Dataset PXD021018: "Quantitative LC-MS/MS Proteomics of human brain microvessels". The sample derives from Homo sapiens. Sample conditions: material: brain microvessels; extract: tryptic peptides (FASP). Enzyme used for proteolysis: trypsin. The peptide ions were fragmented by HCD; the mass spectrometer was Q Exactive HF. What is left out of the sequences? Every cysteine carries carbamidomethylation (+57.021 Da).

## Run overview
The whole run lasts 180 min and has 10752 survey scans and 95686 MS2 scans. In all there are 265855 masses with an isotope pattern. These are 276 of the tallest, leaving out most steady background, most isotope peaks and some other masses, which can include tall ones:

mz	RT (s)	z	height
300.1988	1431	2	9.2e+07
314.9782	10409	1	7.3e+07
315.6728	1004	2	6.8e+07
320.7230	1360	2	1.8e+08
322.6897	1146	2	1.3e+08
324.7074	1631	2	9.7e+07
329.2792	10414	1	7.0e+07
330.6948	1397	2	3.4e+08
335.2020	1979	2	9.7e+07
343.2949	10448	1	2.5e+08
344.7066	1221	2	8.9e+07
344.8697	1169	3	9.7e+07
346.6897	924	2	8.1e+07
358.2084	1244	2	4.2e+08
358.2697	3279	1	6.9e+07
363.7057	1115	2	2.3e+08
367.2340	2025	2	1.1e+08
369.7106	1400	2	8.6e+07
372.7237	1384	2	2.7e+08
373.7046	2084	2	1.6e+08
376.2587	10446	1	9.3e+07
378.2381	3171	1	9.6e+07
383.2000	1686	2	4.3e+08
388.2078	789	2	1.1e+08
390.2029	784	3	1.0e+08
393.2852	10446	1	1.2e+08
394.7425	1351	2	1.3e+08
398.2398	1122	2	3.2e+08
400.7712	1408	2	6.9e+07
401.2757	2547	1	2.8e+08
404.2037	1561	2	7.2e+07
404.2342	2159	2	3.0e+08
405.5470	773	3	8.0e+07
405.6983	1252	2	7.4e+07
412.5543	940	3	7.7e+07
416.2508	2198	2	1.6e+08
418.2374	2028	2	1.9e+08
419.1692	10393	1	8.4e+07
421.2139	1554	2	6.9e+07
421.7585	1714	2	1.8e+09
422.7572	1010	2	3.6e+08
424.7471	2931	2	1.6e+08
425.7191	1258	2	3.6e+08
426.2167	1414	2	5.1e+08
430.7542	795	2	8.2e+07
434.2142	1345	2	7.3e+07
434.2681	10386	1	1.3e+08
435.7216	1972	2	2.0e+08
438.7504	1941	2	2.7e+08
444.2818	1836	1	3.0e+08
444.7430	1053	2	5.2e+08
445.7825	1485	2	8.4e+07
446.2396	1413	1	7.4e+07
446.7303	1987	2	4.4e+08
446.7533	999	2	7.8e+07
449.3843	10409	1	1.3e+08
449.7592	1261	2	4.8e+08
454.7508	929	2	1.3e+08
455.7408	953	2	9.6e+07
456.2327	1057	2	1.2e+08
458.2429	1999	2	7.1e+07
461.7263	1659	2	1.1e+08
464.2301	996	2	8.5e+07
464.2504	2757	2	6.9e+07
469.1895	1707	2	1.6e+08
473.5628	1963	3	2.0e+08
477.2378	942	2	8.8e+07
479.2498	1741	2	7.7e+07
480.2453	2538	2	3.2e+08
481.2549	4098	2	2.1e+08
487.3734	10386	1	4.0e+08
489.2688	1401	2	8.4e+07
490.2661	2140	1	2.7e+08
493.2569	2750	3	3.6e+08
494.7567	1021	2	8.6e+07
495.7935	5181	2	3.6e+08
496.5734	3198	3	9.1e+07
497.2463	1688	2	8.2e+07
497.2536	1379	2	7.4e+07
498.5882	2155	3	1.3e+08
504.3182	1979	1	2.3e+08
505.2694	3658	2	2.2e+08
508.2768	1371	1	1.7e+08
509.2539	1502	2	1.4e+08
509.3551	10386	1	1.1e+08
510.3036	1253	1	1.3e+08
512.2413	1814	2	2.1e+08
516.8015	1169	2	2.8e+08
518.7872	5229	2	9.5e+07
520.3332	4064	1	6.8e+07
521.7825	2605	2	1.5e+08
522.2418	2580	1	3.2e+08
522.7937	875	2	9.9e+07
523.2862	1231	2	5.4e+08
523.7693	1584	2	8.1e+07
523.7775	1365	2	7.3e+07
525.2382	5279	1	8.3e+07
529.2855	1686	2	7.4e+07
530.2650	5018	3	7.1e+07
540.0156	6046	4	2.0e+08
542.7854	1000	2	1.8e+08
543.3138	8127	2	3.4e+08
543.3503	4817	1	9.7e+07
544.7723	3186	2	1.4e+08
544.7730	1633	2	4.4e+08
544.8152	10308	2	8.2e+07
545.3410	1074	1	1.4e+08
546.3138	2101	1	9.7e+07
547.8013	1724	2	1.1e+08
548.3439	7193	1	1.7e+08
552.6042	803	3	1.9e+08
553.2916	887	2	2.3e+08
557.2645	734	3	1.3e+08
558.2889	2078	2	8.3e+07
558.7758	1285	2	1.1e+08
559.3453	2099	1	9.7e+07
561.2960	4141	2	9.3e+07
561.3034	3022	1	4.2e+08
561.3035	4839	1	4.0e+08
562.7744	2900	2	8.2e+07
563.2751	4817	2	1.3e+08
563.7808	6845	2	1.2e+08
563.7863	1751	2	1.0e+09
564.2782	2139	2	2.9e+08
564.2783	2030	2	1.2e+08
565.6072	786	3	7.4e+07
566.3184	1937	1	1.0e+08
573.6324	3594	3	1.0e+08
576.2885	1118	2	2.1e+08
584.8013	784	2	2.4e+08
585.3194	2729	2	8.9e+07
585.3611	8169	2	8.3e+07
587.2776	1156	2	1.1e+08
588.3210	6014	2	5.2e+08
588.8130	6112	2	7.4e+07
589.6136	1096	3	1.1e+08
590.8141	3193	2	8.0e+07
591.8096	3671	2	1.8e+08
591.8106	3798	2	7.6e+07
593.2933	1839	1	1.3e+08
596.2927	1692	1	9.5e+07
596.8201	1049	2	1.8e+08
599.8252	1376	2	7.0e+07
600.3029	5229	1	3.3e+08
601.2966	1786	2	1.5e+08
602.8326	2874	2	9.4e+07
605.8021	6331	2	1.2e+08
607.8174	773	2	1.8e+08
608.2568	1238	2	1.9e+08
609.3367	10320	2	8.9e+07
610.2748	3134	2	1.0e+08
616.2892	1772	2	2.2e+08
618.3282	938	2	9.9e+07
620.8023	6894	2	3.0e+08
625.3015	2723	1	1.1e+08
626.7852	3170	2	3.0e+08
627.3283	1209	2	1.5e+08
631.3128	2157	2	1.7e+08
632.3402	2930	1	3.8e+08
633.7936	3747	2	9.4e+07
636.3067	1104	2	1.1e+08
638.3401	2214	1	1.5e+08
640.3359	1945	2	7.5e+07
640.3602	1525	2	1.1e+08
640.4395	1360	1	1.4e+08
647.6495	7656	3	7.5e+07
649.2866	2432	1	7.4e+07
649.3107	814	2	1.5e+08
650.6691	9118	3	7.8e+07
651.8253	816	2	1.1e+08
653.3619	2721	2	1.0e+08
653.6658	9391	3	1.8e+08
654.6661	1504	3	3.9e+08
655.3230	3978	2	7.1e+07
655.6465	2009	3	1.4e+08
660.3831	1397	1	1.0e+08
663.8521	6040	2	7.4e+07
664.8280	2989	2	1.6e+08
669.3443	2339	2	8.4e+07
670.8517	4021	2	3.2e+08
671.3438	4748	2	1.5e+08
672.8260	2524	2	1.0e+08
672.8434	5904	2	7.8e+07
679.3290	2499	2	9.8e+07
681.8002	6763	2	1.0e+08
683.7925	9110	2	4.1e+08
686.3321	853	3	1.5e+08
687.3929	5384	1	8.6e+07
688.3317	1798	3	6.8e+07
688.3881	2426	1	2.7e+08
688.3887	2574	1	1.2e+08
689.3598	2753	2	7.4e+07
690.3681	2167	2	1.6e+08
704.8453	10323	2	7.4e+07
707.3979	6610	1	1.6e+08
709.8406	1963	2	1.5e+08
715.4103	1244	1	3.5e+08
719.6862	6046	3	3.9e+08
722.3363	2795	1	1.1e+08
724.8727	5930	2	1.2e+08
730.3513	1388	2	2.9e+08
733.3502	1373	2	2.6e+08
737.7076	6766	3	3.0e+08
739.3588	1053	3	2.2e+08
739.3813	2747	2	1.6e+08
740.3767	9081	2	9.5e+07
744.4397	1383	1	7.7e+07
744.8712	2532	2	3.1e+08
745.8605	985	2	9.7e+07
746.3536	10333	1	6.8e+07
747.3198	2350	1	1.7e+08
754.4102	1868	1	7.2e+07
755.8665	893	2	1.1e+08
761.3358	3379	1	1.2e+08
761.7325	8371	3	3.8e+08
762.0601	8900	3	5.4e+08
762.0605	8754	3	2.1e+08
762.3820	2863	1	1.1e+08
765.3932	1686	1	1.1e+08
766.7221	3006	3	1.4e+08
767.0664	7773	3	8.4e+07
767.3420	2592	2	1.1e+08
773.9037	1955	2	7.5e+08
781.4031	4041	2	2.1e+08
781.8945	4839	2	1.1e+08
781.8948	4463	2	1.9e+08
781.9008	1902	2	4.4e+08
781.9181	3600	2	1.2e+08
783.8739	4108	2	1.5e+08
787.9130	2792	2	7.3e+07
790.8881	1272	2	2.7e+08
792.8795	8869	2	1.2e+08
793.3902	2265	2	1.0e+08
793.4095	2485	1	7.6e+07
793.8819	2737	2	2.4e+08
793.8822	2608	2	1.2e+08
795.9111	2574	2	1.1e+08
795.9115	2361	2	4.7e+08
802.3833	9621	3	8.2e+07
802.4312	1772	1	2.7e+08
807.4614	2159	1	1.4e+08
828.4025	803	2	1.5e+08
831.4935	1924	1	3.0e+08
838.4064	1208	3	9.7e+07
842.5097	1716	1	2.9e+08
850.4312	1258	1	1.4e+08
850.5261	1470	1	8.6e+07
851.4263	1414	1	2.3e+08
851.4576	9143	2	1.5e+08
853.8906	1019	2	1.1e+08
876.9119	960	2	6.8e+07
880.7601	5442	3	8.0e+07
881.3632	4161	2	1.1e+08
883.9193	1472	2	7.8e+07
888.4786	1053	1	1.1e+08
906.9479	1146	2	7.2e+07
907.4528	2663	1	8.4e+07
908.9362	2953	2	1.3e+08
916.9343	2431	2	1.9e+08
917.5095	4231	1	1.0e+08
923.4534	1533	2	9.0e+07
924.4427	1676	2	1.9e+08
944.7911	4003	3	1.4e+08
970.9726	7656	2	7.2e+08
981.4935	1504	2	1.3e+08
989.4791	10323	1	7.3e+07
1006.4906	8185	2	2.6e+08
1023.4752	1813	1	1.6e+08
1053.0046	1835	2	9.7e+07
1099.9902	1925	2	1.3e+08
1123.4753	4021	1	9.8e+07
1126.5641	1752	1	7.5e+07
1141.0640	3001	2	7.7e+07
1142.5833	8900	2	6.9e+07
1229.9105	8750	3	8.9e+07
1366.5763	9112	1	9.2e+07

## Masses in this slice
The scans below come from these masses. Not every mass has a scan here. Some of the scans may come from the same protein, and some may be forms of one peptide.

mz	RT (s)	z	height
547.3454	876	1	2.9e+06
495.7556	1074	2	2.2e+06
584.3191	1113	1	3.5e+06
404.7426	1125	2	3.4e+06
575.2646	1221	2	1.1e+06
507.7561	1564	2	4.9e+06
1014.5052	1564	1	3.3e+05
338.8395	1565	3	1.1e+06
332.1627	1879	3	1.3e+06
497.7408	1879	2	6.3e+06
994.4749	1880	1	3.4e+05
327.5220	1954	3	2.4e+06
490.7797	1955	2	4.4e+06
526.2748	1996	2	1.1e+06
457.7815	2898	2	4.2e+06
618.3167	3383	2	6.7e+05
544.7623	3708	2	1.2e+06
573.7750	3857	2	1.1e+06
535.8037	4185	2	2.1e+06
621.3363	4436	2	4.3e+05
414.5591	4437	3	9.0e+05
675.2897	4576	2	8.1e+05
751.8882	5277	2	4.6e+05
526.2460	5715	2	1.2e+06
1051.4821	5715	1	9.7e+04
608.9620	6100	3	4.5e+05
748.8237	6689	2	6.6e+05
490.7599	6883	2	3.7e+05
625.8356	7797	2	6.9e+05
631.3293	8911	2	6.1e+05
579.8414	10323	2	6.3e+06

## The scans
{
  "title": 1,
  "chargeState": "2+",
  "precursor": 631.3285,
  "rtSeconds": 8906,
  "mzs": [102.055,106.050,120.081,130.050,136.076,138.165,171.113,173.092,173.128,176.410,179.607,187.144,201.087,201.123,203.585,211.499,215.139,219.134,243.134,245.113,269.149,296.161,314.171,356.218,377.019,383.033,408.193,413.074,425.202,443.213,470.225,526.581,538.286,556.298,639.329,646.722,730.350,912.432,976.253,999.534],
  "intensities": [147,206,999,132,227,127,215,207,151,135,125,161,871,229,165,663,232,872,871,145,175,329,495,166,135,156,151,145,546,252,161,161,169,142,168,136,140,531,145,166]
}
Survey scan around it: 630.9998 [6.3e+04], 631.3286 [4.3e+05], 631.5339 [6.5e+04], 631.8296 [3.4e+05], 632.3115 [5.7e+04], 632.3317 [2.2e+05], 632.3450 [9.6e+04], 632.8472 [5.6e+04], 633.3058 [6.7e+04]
Assignment: EALELTDTGLLS
Est. probability: 99%
Interpreted peaks: 106.050 y1, 219.134 y2, 201.087 b2, 314.171 b3, 443.213 b4, 556.298 b5, 201.123 y2-H2O, 296.161 b3-H2O, 425.202 b4-H2O, 538.286 b5-H2O, 639.329 b6-H2O, 912.432 b9-H2O, 102.055 a1, 173.092 a2, 171.113 int. GL, 187.144 int. LT-CO, 215.139 int. LT, 243.134 int. LE, 356.218 int. LEL

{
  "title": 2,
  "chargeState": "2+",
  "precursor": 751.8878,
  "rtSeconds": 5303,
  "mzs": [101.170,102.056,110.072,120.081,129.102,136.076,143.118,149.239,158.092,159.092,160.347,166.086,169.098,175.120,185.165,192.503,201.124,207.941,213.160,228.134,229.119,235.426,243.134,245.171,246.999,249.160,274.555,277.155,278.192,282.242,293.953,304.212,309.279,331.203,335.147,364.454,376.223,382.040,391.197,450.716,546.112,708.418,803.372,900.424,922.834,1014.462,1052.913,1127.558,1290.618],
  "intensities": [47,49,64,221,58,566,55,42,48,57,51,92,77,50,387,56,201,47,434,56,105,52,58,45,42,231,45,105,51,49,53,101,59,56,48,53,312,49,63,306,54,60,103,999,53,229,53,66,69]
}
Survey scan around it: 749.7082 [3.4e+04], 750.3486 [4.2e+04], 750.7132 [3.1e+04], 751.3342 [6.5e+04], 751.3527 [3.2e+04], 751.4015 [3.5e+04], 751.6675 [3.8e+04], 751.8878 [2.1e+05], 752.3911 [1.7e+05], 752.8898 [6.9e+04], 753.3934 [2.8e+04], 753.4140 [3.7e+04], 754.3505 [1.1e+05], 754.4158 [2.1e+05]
Assignment: VIYLNPPIEECR
Est. probability: 99%
Interpreted peaks: 175.120 y1, 335.147 y2, 803.372 y6, 900.424 y7, 450.716 y7++, 1014.462 y8, 1127.558 y9, 1290.618 y10, 213.160 b2, 376.223 b3, 158.092 y1-NH3, 185.165 a2, 228.134 int. LN, 243.134 int. IE, 249.160 int. IY-CO, 277.155 int. IY, 391.197 int. YLN, 102.056 immonium E, 136.076 immonium Y

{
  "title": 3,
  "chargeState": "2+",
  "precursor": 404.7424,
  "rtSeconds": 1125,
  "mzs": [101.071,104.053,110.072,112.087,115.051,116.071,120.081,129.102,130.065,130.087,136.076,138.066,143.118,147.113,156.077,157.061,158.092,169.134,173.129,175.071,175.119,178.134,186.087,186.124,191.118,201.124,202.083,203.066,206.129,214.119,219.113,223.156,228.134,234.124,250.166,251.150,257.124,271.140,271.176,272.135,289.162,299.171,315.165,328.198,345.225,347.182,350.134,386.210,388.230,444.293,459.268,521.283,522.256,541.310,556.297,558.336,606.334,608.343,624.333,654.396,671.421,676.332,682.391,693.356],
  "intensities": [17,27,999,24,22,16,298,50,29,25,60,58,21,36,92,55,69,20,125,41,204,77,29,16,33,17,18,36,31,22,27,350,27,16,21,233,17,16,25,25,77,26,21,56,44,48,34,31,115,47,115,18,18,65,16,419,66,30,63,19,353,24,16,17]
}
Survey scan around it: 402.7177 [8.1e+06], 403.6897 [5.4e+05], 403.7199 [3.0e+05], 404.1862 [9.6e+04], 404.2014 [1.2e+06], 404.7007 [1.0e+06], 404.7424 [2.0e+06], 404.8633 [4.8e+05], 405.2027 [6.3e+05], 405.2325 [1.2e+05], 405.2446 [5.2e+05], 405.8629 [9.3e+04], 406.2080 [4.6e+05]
Assignment: HLNVGLR
Est. probability: 99%
Interpreted peaks: 175.119 y1, 345.225 y3, 444.293 y4, 558.336 y5, 671.421 y6, 251.150 b2, 521.283 b5, 158.092 y1-NH3, 271.176 y2-NH3, 328.198 y3-NH3, 541.310 y5-NH3, 654.396 y6-NH3, 347.182 b3-H2O, 223.156 a2, 186.124 int. NV-CO, 214.119 int. NV, 228.134 int. LN, 271.140 int. NVG, 110.072 immonium H, 112.087 immonium R-NH3

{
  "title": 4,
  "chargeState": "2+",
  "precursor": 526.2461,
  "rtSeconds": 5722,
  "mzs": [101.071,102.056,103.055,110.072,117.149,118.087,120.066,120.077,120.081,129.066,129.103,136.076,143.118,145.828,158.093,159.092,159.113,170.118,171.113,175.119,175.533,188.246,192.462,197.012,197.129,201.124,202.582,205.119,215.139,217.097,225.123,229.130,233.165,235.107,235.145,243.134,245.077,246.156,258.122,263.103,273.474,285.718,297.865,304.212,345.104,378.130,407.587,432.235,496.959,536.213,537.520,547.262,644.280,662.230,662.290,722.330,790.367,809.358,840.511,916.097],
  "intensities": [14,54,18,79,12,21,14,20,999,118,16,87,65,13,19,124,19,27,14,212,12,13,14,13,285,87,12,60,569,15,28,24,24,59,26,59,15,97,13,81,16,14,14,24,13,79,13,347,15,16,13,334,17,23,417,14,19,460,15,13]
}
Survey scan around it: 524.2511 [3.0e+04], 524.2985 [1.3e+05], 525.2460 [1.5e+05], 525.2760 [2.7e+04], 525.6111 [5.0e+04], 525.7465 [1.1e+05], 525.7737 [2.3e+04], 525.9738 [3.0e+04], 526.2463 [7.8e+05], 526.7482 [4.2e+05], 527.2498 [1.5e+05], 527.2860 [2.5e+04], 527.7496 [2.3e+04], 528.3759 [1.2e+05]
Assignment: EIFDDWAR
Est. probability: 99%
Interpreted peaks: 175.119 y1, 246.156 y2, 432.235 y3, 547.262 y4, 662.290 y5, 809.358 y6, 243.134 b2, 158.093 y1-NH3, 229.130 y2-NH3, 644.280 y5-H2O, 225.123 b2-H2O, 102.056 a1, 215.139 a2, 235.107 int. FD-CO, 258.122 int. WA, 263.103 int. FD, 378.130 int. FDD, 120.081 immonium F, 159.092 immonium W

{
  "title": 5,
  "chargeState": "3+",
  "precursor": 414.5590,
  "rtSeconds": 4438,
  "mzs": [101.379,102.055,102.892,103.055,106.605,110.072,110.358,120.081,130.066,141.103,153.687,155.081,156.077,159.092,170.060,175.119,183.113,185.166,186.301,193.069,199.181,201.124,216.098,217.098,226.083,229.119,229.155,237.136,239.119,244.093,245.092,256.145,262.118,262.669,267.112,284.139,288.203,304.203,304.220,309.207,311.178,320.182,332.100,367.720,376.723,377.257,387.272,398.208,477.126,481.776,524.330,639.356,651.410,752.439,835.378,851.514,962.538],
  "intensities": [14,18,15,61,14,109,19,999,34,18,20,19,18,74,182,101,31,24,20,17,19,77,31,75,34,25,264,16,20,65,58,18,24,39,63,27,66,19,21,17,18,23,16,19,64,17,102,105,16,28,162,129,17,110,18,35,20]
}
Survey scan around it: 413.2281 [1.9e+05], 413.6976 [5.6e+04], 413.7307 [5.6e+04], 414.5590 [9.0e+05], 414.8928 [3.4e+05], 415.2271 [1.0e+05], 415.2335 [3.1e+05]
Assignment: FNEVLDHVLR
Est. probability: 99%
Interpreted peaks: 175.119 y1, 288.203 y2, 387.272 y3, 524.330 y4, 262.669 y4++, 639.356 y5, 320.182 y5++, 752.439 y6, 376.723 y6++, 851.514 y7, 262.118 b2, 311.178 y5-H2O++, 367.720 y6-H2O++, 962.538 y8-H2O, 481.776 y8-H2O++, 245.092 b2-NH3, 201.124 int. EV-CO, 216.098 int. NE-CO, 226.083 int. NE-H2O, 229.119 int. EV, 237.136 int. HV, 244.093 int. NE, 102.055 immonium E, 110.072 immonium H, 120.081 immonium F

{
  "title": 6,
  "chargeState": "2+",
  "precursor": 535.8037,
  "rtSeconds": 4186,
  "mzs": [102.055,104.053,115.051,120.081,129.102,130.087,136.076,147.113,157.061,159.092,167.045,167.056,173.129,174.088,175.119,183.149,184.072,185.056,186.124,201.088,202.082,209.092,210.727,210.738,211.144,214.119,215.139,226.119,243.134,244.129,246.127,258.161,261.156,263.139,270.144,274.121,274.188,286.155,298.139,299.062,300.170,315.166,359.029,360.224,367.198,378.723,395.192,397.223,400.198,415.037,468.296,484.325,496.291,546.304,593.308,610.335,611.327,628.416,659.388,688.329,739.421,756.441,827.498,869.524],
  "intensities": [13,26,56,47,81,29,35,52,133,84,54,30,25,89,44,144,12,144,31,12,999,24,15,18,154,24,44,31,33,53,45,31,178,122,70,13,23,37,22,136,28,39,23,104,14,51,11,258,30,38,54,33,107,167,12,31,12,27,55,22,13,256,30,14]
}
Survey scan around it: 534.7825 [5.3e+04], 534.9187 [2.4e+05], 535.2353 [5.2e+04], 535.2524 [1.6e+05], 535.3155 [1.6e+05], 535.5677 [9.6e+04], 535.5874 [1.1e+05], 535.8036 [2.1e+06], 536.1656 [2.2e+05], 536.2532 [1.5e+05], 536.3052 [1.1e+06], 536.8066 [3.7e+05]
Assignment: SNLPIWVNK
Est. probability: 99%
Interpreted peaks: 147.113 y1, 261.156 y2, 360.224 y3, 546.304 y4, 659.388 y5, 756.441 y6, 378.723 y6++, 869.524 y7, 202.082 b2, 315.166 b3, 129.102 y1-H2O, 130.087 y1-NH3, 244.129 y2-NH3, 739.421 y6-NH3, 184.072 b2-H2O, 185.056 b2-NH3, 298.139 b3-NH3, 395.192 b4-NH3, 174.088 a2, 183.149 int. LP-CO, 186.124 int. VN-CO, 211.144 int. LP, 214.119 int. VN, 258.161 int. WV-CO, 286.155 int. WV, 300.170 int. IW, 397.223 int. PIW, 400.198 int. WVN, 496.291 int. PIWV, 610.335 int. PIWVN, 159.092 immonium W

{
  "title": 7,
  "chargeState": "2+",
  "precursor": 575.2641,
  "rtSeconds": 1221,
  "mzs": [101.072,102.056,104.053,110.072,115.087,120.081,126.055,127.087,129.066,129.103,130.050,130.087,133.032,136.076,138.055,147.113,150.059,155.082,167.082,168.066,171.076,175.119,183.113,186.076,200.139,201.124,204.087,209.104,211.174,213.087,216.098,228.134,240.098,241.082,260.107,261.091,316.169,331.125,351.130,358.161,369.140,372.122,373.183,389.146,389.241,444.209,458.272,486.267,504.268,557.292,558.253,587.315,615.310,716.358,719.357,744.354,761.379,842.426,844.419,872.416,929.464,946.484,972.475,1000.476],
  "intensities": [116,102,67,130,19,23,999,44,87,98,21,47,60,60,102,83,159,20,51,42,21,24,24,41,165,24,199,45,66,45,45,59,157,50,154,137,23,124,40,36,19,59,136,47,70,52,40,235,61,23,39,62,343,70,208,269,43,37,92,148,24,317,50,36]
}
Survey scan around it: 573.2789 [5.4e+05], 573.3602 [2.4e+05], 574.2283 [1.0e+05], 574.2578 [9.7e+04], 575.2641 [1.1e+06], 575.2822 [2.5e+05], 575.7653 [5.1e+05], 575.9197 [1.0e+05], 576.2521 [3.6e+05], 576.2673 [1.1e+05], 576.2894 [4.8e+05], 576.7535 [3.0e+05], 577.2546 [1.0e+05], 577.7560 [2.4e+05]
Assignment: RSELEEQQM
Est. probability: 99%
Interpreted peaks: 150.059 y1, 373.183 b3, 486.267 b4, 615.310 b5, 744.354 b6, 872.416 b7, 1000.476 b8, 260.107 y2-H2O, 261.091 y2-NH3, 389.146 y3-NH3, 458.272 a4, 587.315 a5, 716.358 a6, 844.419 a7, 972.475 a8, 101.072 immonium Q, 102.056 immonium E, 104.053 immonium M

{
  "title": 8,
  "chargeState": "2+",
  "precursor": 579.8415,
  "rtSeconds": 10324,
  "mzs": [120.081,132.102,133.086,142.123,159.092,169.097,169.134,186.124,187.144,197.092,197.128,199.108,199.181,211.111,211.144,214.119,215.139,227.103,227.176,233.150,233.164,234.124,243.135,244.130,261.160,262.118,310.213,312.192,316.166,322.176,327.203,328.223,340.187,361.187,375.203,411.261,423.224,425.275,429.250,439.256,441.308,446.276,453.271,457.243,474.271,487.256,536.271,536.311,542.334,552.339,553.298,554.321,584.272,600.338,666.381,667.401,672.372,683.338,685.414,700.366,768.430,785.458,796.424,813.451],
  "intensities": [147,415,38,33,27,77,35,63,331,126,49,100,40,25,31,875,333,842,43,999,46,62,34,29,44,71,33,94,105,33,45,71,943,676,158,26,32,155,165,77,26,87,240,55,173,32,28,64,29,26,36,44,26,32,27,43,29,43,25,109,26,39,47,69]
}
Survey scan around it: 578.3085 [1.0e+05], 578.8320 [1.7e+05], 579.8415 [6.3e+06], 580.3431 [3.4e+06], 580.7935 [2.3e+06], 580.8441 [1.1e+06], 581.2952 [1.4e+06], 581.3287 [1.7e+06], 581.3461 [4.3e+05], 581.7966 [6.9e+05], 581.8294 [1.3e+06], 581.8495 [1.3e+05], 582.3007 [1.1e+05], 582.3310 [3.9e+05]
Assignment: VNFLPEIITL
Est. probability: 99%
Interpreted peaks: 132.102 y1, 233.150 y2, 685.414 y6, 214.119 b2, 361.187 b3, 474.271 b4, 700.366 b6, 813.451 b7, 215.139 y2-H2O, 328.223 y3-H2O, 441.308 y4-H2O, 667.401 y6-H2O, 197.092 b2-NH3, 457.243 b4-NH3, 683.338 b6-NH3, 796.424 b7-NH3, 186.124 a2, 446.276 a4, 672.372 a6, 785.458 a7, 199.108 int. PE-CO, 199.181 int. II-CO, 211.144 int. LP, 227.103 int. PE, 227.176 int. II, 233.164 int. FL-CO, 234.124 int. NF-CO, 243.135 int. EI, 261.160 int. FL, 262.118 int. NF, 322.176 int. LPE-H2O, 340.187 int. LPE, 375.203 int. NFL, 453.271 int. LPEI, 487.256 int. FLPE, 554.321 int. PEIIT, 120.081 immonium F

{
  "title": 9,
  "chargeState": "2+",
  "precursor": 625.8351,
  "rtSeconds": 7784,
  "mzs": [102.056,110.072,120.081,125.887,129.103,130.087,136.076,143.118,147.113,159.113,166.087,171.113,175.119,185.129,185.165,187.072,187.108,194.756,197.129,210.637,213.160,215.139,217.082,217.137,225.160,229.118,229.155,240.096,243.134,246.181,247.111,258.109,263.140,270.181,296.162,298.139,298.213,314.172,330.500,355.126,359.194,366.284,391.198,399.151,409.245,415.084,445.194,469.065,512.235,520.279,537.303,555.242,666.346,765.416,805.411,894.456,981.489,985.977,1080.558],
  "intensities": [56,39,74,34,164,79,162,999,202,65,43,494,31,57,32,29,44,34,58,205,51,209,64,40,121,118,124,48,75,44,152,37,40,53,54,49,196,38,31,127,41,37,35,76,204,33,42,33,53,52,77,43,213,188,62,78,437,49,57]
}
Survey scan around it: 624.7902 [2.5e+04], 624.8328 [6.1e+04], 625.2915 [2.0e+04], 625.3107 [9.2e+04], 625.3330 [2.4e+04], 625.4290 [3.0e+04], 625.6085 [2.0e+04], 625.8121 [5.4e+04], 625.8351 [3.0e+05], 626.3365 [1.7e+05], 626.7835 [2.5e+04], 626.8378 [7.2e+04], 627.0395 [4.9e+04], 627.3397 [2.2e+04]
Assignment: GIVSEVEQYVK
Est. probability: 99%
Interpreted peaks: 147.113 y1, 246.181 y2, 409.245 y3, 537.303 y4, 666.346 y5, 765.416 y6, 894.456 y7, 981.489 y8, 1080.558 y9, 171.113 b2, 270.181 b3, 129.103 y1-H2O, 130.087 y1-NH3, 229.155 y2-NH3, 520.279 y4-NH3, 143.118 a2, 159.113 int. VS-CO, 185.165 int. IV-CO, 187.108 int. VS, 213.160 int. IV, 217.082 int. SE, 229.118 int. EV, 240.096 int. EQ-H2O, 258.109 int. EQ, 263.140 int. YV, 391.198 int. QYV, 445.194 int. SEVE, 102.056 immonium E, 136.076 immonium Y

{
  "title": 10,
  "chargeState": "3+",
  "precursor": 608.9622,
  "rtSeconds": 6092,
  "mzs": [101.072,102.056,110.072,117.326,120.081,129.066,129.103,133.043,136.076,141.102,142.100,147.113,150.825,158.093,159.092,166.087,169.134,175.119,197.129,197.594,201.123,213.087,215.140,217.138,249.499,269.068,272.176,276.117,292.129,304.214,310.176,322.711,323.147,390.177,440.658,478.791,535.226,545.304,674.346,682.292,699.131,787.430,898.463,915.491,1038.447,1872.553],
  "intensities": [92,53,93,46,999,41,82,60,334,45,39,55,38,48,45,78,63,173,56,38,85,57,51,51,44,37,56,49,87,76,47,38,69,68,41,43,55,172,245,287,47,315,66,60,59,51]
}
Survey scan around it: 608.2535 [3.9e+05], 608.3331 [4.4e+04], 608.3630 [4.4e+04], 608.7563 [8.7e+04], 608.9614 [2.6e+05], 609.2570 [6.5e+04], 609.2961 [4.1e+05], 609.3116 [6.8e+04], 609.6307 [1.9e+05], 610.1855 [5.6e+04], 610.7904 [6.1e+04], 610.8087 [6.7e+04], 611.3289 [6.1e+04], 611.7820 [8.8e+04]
Assignment: ANHPDFPMQIEQLER
Est. probability: 99%
Interpreted peaks: 175.119 y1, 545.304 y4, 674.346 y5, 787.430 y6, 915.491 y7, 323.147 b3, 535.226 b5, 682.292 b6, 390.177 b7++, 1038.447 b9, 898.463 y7-NH3, 158.093 a2, 213.087 int. PD, 101.072 immonium Q, 102.056 immonium E, 110.072 immonium H, 120.081 immonium F

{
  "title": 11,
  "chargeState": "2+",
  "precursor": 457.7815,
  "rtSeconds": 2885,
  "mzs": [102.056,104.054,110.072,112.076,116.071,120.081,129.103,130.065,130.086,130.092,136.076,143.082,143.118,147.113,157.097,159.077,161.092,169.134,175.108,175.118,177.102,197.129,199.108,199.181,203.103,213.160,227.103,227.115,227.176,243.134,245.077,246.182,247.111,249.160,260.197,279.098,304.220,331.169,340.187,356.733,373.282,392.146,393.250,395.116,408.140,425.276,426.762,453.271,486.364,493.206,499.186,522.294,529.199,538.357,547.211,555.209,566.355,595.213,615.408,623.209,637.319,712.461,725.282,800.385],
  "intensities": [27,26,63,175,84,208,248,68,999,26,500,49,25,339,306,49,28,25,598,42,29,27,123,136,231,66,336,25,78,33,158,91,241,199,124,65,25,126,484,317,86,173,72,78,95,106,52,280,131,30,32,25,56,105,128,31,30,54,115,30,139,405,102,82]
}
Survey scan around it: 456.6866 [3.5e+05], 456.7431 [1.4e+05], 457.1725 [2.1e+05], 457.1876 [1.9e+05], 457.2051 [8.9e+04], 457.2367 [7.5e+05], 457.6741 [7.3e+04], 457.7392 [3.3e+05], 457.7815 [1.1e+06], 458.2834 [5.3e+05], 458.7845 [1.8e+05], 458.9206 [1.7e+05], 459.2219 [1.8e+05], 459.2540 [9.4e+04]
Assignment: TTPELLLK
Est. probability: 99%
Interpreted peaks: 147.113 y1, 260.197 y2, 373.282 y3, 486.364 y4, 615.408 y5, 712.461 y6, 356.733 y6++, 203.103 b2, 129.103 y1-H2O, 130.086 y1-NH3, 175.108 a2, 340.187 int. PEL, 453.271 int. PELL, 566.355 int. PELLL, 102.056 immonium E

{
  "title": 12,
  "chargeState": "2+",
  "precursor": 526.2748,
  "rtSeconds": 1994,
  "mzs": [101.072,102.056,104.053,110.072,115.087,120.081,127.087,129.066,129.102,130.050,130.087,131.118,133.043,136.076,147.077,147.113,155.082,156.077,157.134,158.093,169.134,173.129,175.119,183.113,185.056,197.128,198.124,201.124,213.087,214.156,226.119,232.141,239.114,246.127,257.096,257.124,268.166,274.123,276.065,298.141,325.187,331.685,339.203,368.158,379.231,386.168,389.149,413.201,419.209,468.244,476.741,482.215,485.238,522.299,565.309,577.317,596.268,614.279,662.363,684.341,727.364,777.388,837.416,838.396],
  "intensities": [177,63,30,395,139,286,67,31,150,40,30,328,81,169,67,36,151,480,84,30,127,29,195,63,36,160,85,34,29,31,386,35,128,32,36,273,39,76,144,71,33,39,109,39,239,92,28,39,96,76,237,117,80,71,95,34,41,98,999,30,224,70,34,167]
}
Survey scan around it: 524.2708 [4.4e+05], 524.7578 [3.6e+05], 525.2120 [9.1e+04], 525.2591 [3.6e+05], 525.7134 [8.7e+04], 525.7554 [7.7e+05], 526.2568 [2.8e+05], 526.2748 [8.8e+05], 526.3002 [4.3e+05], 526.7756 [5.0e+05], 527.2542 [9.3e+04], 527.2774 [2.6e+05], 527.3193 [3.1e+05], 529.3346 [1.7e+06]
Assignment: VPQIEVETH
Est. probability: 99%
Interpreted peaks: 156.077 y1, 257.124 y2, 386.168 y3, 485.238 y4, 614.279 y5, 727.364 y6, 476.741 y8++, 197.128 b2, 325.187 b3, 239.114 y2-H2O, 368.158 y3-H2O, 596.268 y5-H2O, 837.416 y7-H2O, 838.396 y7-NH3, 419.209 y7-H2O++, 169.134 a2, 339.203 int. PQI, 468.244 int. PQIE, 101.072 immonium Q, 102.056 immonium E, 110.072 immonium H

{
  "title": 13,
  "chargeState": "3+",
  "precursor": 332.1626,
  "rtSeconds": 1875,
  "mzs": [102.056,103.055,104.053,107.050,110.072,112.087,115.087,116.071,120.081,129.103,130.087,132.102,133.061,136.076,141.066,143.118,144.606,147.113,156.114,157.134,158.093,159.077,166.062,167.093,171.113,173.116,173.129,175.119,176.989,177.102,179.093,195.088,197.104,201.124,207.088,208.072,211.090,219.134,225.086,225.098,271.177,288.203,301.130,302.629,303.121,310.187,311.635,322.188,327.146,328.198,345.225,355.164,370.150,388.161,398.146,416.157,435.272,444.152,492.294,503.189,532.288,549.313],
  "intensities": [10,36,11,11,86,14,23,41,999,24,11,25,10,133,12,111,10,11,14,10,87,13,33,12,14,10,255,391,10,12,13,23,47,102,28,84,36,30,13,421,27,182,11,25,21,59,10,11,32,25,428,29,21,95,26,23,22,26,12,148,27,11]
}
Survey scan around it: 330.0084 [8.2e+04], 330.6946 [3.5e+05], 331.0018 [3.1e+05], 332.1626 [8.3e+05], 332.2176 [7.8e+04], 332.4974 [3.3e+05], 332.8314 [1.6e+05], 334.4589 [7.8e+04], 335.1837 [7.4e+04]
Assignment: SHYDFGLR
Est. probability: 99%
Interpreted peaks: 175.119 y1, 288.203 y2, 144.606 y2++, 345.225 y3, 173.116 y3++, 492.294 y4, 225.098 b2, 388.161 b3, 503.189 b4, 158.093 y1-NH3, 271.177 y2-NH3, 328.198 y3-NH3, 207.088 b2-H2O, 370.150 b3-H2O, 197.104 a2, 143.118 int. GL-CO, 171.113 int. GL, 301.130 int. HY, 416.157 int. HYD, 110.072 immonium H, 112.087 immonium R-NH3, 120.081 immonium F, 136.076 immonium Y

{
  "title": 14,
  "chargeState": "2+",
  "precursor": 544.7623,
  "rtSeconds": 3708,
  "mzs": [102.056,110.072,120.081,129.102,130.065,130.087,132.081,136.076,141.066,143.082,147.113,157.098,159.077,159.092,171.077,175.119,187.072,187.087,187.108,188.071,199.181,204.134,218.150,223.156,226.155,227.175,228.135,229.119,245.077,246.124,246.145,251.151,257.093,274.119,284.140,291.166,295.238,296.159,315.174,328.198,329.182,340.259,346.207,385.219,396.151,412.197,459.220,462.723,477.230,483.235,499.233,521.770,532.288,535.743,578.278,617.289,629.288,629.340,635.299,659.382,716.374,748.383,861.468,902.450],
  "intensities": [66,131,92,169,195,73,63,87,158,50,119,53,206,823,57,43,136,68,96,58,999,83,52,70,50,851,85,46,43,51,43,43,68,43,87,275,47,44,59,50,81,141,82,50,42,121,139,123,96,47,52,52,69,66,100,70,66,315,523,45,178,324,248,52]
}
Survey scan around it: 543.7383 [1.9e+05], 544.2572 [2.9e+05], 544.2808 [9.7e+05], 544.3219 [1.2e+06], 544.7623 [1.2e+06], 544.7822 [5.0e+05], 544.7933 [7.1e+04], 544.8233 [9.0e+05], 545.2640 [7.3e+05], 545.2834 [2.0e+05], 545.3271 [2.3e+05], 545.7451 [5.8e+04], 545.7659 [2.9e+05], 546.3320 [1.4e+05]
Assignment: GEWSPWQAK
Est. probability: 99%
Interpreted peaks: 147.113 y1, 218.150 y2, 346.207 y3, 532.288 y4, 629.340 y5, 315.174 y5++, 716.374 y6, 902.450 y7, 187.072 b2, 129.102 y1-H2O, 130.087 y1-NH3, 328.198 y3-H2O, 329.182 y3-NH3, 159.077 a2, 412.197 int. PWQ, 483.235 int. PWQA, 499.233 int. SPWQ, 102.056 immonium E, 159.092 immonium W

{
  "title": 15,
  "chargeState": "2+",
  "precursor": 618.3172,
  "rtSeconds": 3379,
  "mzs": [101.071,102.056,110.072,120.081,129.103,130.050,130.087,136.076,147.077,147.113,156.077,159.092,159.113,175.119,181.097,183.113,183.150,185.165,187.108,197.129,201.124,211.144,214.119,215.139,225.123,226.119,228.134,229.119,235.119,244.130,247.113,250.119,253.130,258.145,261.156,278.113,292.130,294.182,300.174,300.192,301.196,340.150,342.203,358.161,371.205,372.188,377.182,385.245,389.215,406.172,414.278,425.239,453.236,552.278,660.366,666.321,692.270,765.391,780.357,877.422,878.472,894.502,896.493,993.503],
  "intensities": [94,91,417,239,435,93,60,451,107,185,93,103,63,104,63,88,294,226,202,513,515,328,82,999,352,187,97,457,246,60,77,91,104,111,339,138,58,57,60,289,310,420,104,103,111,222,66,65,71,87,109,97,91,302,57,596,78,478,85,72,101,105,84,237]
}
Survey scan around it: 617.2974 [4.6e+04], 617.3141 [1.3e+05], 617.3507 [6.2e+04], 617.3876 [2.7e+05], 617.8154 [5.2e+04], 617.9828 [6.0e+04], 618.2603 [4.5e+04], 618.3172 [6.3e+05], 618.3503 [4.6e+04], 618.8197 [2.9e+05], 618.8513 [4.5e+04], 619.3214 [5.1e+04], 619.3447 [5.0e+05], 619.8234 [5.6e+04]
Assignment: ELDLVNYQNK
Est. probability: 99%
Interpreted peaks: 147.113 y1, 261.156 y2, 389.215 y3, 552.278 y4, 666.321 y5, 765.391 y6, 878.472 y7, 993.503 y8, 358.161 b3, 129.103 y1-H2O, 130.087 y1-NH3, 244.130 y2-NH3, 371.205 y3-H2O, 372.188 y3-NH3, 225.123 b2-H2O, 340.150 b3-H2O, 453.236 b4-H2O, 102.056 a1, 215.139 a2, 201.124 int. LD-CO, 214.119 int. VN, 229.119 int. LD, 250.119 int. NY-CO, 278.113 int. NY, 292.130 int. YQ, 342.203 int. LDL, 377.182 int. VNY, 406.172 int. NYQ, 101.071 immonium Q, 136.076 immonium Y

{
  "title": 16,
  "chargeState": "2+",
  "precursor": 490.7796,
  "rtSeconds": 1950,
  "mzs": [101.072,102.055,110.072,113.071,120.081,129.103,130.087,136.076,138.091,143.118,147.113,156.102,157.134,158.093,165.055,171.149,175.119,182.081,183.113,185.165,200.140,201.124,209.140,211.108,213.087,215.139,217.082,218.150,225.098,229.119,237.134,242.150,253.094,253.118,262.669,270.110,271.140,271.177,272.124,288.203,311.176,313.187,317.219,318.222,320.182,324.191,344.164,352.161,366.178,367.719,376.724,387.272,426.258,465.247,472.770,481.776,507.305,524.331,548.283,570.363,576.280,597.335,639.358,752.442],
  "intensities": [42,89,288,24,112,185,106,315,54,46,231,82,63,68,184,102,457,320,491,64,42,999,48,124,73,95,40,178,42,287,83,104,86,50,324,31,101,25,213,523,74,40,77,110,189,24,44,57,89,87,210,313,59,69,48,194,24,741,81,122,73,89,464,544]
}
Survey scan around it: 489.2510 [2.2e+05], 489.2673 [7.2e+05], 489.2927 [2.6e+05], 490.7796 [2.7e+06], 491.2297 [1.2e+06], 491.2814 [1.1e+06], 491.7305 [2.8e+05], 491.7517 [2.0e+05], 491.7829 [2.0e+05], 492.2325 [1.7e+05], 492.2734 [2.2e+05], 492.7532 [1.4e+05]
Relative to scan 5, the neutral mass is about 261.11 Da lighter. The peaks in common include scan 5's y2, y3, y4, y4++, y5, y5++, y6 and y6++.
Assignment: EVLDHVLR
Est. probability: 99%
Interpreted peaks: 175.119 y1, 288.203 y2, 387.272 y3, 524.331 y4, 262.669 y4++, 639.358 y5, 320.182 y5++, 752.442 y6, 376.724 y6++, 426.258 y7++, 229.119 b2, 158.093 y1-NH3, 271.177 y2-NH3, 507.305 y4-NH3, 311.176 y5-H2O++, 367.719 y6-H2O++, 211.108 b2-H2O, 324.191 b3-H2O, 576.280 b5-H2O, 102.055 a1, 201.124 a2, 481.776 prec-H2O++, 209.140 int. HV-CO, 225.098 int. DH-CO, 237.134 int. HV, 253.094 int. DH, 352.161 int. DHV, 366.178 int. LDH, 465.247 int. VLDH, 110.072 immonium H

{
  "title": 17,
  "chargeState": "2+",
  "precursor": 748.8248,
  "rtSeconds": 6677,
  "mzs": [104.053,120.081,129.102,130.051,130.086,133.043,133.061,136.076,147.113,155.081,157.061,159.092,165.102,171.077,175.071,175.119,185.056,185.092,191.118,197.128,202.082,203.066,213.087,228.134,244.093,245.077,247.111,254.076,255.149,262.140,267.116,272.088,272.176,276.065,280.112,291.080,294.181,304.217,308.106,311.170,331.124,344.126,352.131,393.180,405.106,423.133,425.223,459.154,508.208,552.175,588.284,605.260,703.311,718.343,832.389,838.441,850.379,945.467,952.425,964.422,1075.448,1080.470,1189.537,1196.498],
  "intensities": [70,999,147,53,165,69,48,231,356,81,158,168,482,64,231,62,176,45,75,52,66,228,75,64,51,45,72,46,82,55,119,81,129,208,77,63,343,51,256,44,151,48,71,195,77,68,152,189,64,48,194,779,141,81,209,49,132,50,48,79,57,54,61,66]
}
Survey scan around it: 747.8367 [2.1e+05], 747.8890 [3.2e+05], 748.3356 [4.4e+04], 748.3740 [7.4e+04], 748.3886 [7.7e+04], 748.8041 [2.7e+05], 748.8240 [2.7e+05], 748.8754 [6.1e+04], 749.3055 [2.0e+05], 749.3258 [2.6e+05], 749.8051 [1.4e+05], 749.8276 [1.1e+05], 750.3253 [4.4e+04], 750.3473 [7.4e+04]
Assignment: FCDEINLPDMDK
Est. probability: 99%
Interpreted peaks: 147.113 y1, 262.140 y2, 393.180 y3, 508.208 y4, 605.260 y5, 718.343 y6, 832.389 y7, 945.467 y8, 1189.537 y10, 308.106 b2, 423.133 b3, 552.175 b4, 129.102 y1-H2O, 130.086 y1-NH3, 280.112 a2, 344.126 int. PDM, 405.106 int. CDE, 459.154 int. PDMD, 104.053 immonium M, 120.081 immonium F, 133.043 immonium C(cam)

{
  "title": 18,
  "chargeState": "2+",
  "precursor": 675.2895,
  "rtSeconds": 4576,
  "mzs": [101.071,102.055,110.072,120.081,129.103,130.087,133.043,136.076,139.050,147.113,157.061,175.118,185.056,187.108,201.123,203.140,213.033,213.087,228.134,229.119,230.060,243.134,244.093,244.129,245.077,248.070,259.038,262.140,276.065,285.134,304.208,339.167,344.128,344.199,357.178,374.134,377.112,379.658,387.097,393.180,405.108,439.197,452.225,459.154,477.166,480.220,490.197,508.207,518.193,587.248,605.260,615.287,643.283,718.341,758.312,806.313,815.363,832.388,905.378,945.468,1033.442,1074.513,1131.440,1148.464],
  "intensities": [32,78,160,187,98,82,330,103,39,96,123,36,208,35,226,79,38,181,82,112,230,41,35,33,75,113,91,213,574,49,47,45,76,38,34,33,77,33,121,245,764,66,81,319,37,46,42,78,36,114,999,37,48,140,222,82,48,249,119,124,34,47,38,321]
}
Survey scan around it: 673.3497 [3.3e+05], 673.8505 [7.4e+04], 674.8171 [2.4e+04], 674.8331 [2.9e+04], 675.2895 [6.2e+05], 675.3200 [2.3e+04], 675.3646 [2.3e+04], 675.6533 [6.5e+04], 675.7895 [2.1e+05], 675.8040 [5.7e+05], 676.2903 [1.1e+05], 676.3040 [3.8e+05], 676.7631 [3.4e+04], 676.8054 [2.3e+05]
Against scan 17, the neutral mass is about 147.07 Da lighter. Recurring here: that scan's y1, y2, y3, y4, y5, y6, y7 and y8. Moved by the same mass: scan 17's b3 to 276.065 (b2 here), b4 to 405.108 (b3 here).
Assignment: CDEINLPDMDK
Est. probability: 99%
Interpreted peaks: 147.113 y1, 262.140 y2, 393.180 y3, 508.207 y4, 605.260 y5, 718.341 y6, 832.388 y7, 945.468 y8, 1074.513 y9, 276.065 b2, 405.108 b3, 518.193 b4, 129.103 y1-H2O, 130.087 y1-NH3, 244.129 y2-H2O, 490.197 y4-H2O, 587.248 y5-H2O, 815.363 y7-NH3, 387.097 b3-H2O, 133.043 a1, 248.070 a2, 377.112 a3, 213.087 int. PD, 228.134 int. IN, 243.134 int. EI, 245.077 int. DE, 339.167 int. EIN-H2O, 344.128 int. PDM, 357.178 int. EIN, 459.154 int. PDMD, 102.055 immonium E

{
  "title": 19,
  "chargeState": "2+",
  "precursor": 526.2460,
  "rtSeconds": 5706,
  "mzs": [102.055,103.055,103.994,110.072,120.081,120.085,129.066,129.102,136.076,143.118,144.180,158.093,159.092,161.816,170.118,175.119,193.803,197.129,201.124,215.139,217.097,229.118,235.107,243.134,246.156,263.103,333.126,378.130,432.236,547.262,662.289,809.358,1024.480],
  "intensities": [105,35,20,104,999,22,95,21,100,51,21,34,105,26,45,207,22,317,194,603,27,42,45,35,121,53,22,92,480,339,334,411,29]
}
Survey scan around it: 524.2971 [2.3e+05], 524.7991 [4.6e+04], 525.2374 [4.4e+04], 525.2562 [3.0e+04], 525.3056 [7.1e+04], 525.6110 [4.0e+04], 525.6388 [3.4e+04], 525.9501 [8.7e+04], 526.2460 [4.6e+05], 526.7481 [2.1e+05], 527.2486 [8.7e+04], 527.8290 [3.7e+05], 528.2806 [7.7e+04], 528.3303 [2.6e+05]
Same precursor as scan 4 and at about the same time. The peaks in common include scan 4's b2, y1, y2, y3, y4, y5 and y6.
Assignment: EIFDDWAR
Est. probability: 99%
Interpreted peaks: 175.119 y1, 246.156 y2, 432.236 y3, 547.262 y4, 662.289 y5, 809.358 y6, 243.134 b2, 158.093 y1-NH3, 102.055 a1, 215.139 a2, 235.107 int. FD-CO, 263.103 int. FD, 378.130 int. FDD, 120.081 immonium F, 159.092 immonium W

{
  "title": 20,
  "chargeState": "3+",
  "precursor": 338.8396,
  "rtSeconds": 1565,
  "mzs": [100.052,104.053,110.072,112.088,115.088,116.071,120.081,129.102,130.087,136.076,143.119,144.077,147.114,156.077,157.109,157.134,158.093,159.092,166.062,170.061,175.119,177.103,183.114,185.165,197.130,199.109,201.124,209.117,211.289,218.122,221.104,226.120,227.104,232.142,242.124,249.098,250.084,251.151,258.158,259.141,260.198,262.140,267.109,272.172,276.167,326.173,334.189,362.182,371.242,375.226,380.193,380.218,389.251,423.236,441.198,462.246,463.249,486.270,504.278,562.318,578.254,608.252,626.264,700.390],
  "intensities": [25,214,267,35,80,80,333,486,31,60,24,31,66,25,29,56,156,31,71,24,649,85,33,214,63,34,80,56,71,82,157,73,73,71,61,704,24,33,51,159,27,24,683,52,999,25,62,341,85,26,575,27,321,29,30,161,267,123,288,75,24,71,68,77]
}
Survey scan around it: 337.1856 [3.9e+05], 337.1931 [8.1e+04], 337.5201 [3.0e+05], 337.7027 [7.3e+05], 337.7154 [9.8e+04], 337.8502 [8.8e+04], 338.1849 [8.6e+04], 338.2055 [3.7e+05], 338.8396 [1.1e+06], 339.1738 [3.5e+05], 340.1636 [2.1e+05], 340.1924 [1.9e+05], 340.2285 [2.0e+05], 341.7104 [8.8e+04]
Assignment: EHIMDLTR
Est. probability: 99%
Interpreted peaks: 175.119 y1, 276.167 y2, 389.251 y3, 504.278 y4, 267.109 b2, 380.193 b3, 626.264 b5, 157.109 y1-H2O, 158.093 y1-NH3, 258.158 y2-H2O, 259.141 y2-NH3, 371.242 y3-H2O, 486.270 y4-H2O, 249.098 b2-H2O, 362.182 b3-H2O, 608.252 b5-H2O, 251.151 int. HI, 104.053 immonium M, 110.072 immonium H, 112.088 immonium R-NH3

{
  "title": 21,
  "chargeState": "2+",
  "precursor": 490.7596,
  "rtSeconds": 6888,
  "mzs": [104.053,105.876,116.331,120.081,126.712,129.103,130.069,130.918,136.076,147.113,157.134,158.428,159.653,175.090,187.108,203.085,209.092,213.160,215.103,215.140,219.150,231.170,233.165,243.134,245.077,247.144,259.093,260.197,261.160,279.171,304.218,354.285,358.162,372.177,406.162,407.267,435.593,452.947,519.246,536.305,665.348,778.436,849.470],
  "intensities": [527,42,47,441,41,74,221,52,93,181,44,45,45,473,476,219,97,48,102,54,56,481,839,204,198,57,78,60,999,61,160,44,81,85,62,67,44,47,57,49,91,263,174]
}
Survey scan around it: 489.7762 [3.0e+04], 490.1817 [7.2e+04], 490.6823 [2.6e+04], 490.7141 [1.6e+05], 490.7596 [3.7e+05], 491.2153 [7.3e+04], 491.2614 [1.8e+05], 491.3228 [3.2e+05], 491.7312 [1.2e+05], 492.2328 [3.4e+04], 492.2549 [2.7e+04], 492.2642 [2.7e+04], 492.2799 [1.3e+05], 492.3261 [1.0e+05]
Assignment: MALEEFLK
Est. probability: 99%
Interpreted peaks: 147.113 y1, 260.197 y2, 407.267 y3, 536.305 y4, 665.348 y5, 778.436 y6, 849.470 y7, 203.085 b2, 129.103 y1-H2O, 175.090 a2, 372.177 int. LEE, 406.162 int. EEF, 519.246 int. LEEF, 104.053 immonium M, 120.081 immonium F

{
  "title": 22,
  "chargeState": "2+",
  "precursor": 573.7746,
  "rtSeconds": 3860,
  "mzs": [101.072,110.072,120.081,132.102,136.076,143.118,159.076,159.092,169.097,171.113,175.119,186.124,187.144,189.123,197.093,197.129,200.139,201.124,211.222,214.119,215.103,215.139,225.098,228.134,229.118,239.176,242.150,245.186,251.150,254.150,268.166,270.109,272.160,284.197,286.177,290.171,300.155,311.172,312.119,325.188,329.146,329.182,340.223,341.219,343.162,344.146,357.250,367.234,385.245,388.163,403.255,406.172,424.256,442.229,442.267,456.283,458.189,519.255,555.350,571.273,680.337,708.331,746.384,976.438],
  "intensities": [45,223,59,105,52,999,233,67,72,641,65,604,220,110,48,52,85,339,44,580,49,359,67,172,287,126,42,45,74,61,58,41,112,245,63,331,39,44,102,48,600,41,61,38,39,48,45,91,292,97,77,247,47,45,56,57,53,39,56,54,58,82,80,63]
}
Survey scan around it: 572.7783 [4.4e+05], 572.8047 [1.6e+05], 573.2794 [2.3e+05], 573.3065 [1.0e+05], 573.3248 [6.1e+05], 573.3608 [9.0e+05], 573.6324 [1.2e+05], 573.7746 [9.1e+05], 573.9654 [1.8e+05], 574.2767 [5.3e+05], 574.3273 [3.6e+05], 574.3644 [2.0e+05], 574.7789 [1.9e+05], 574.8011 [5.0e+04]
Assignment: AVDDLNLHSY
Est. probability: 60%
Not ruled out: none of these (40%)
Interpreted peaks: 406.172 y3, 519.255 y4, 746.384 y6, 976.438 y8, 171.113 b2, 388.163 y3-H2O, 143.118 a2, 341.219 int. LNL, 343.162 int. DLN, 344.146 int. DDL, 458.189 int. DDLN, 110.072 immonium H, 136.076 immonium Y

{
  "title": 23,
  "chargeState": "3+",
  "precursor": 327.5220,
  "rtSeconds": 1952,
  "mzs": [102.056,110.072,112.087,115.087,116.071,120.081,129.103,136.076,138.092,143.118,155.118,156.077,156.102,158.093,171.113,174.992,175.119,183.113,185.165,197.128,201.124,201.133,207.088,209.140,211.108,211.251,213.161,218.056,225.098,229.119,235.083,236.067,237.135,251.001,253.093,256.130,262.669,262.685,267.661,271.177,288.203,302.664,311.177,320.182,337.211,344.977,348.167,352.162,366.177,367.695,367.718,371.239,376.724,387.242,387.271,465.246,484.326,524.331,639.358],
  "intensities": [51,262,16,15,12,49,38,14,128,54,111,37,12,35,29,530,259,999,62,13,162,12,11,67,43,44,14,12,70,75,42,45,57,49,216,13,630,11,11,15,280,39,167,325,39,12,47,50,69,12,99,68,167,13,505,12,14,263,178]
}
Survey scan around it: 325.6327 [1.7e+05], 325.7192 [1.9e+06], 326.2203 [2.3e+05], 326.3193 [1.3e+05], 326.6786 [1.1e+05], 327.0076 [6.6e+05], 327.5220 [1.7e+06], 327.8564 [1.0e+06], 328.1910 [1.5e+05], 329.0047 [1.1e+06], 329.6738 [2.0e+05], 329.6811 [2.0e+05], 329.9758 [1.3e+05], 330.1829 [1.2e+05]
Same neutral mass as scan 16, at another charge and at about the same time. The peaks in common include scan 16's y1, y2, y3, y4, y4++, y5, y5++ and y6++.
Assignment: EVLDHVLR
Est. probability: 99%
Interpreted peaks: 175.119 y1, 288.203 y2, 387.271 y3, 524.331 y4, 262.669 y4++, 639.358 y5, 320.182 y5++, 376.724 y6++, 229.119 b2, 158.093 y1-NH3, 271.177 y2-NH3, 311.177 y5-H2O++, 367.718 y6-H2O++, 211.108 b2-H2O, 102.056 a1, 201.124 a2, 185.165 int. VL-CO, 209.140 int. HV-CO, 213.161 int. VL, 225.098 int. DH-CO, 237.135 int. HV, 253.093 int. DH, 352.162 int. DHV, 366.177 int. LDH, 465.246 int. VLDH, 110.072 immonium H, 112.087 immonium R-NH3

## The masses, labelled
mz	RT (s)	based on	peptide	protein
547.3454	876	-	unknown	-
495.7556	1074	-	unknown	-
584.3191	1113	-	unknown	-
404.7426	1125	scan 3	HLNVGLR	DYNC1H1
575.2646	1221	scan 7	RSELEEQQM	DYNC1H1
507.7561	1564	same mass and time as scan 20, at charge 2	EHIMDLTR	DYNC1H1
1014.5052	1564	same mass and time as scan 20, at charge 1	EHIMDLTR	DYNC1H1
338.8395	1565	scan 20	EHIMDLTR	DYNC1H1
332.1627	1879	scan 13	SHYDFGLR	DYNC1H1
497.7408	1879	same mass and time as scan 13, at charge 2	SHYDFGLR	DYNC1H1
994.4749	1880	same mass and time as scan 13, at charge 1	SHYDFGLR	DYNC1H1
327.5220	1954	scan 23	EVLDHVLR	DYNC1H1
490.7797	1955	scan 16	EVLDHVLR	DYNC1H1
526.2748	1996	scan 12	VPQIEVETH	DYNC1H1
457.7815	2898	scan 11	TTPELLLK	DYNC1H1
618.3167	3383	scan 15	ELDLVNYQNK	DYNC1H1
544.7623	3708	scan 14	GEWSPWQAK	DYNC1H1
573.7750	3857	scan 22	AVDDLNLHSY (uncertain)	DYNC1H1, if the peptide is right
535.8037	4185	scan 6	SNLPIWVNK	DYNC1H1
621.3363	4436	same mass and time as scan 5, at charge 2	FNEVLDHVLR	DYNC1H1
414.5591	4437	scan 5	FNEVLDHVLR	DYNC1H1
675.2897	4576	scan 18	CDEINLPDMDK	DYNC1H1
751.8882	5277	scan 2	VIYLNPPIEECR	DYNC1H1
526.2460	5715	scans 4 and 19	EIFDDWAR	DYNC1H1
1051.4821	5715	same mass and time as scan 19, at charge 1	EIFDDWAR	DYNC1H1
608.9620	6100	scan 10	ANHPDFPMQIEQLER	DYNC1H1
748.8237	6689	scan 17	FCDEINLPDMDK	DYNC1H1
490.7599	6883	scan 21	MALEEFLK	DYNC1H1
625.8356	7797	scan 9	GIVSEVEQYVK	DYNC1H1
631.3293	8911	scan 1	EALELTDTGLLS	DYNC1H1
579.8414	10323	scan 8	VNFLPEIITL	DYNC1H1

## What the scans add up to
- Scans 1, 2, 3, 4, 5, 6, 7, 8, 9, 10, 11, 12, 13, 14, 15, 16, 17, 18, 19, 20, 21 and 23: 20 peptides of Cytoplasmic dynein 1 heavy chain 1 (DYNC1H1, Q14204). These scans cover residues 697-704, 737-746, 894-902, 968-979, 1042-1052, 1302-1313, 1457-1464, 1474-1483, 2084-2091, 2444-2451, 2474-2488, 2543-2560, 2626-2633, 2662-2673, 2912-2921 and 3191-3206 of its 4646 residues. Scan 22 may belong here too.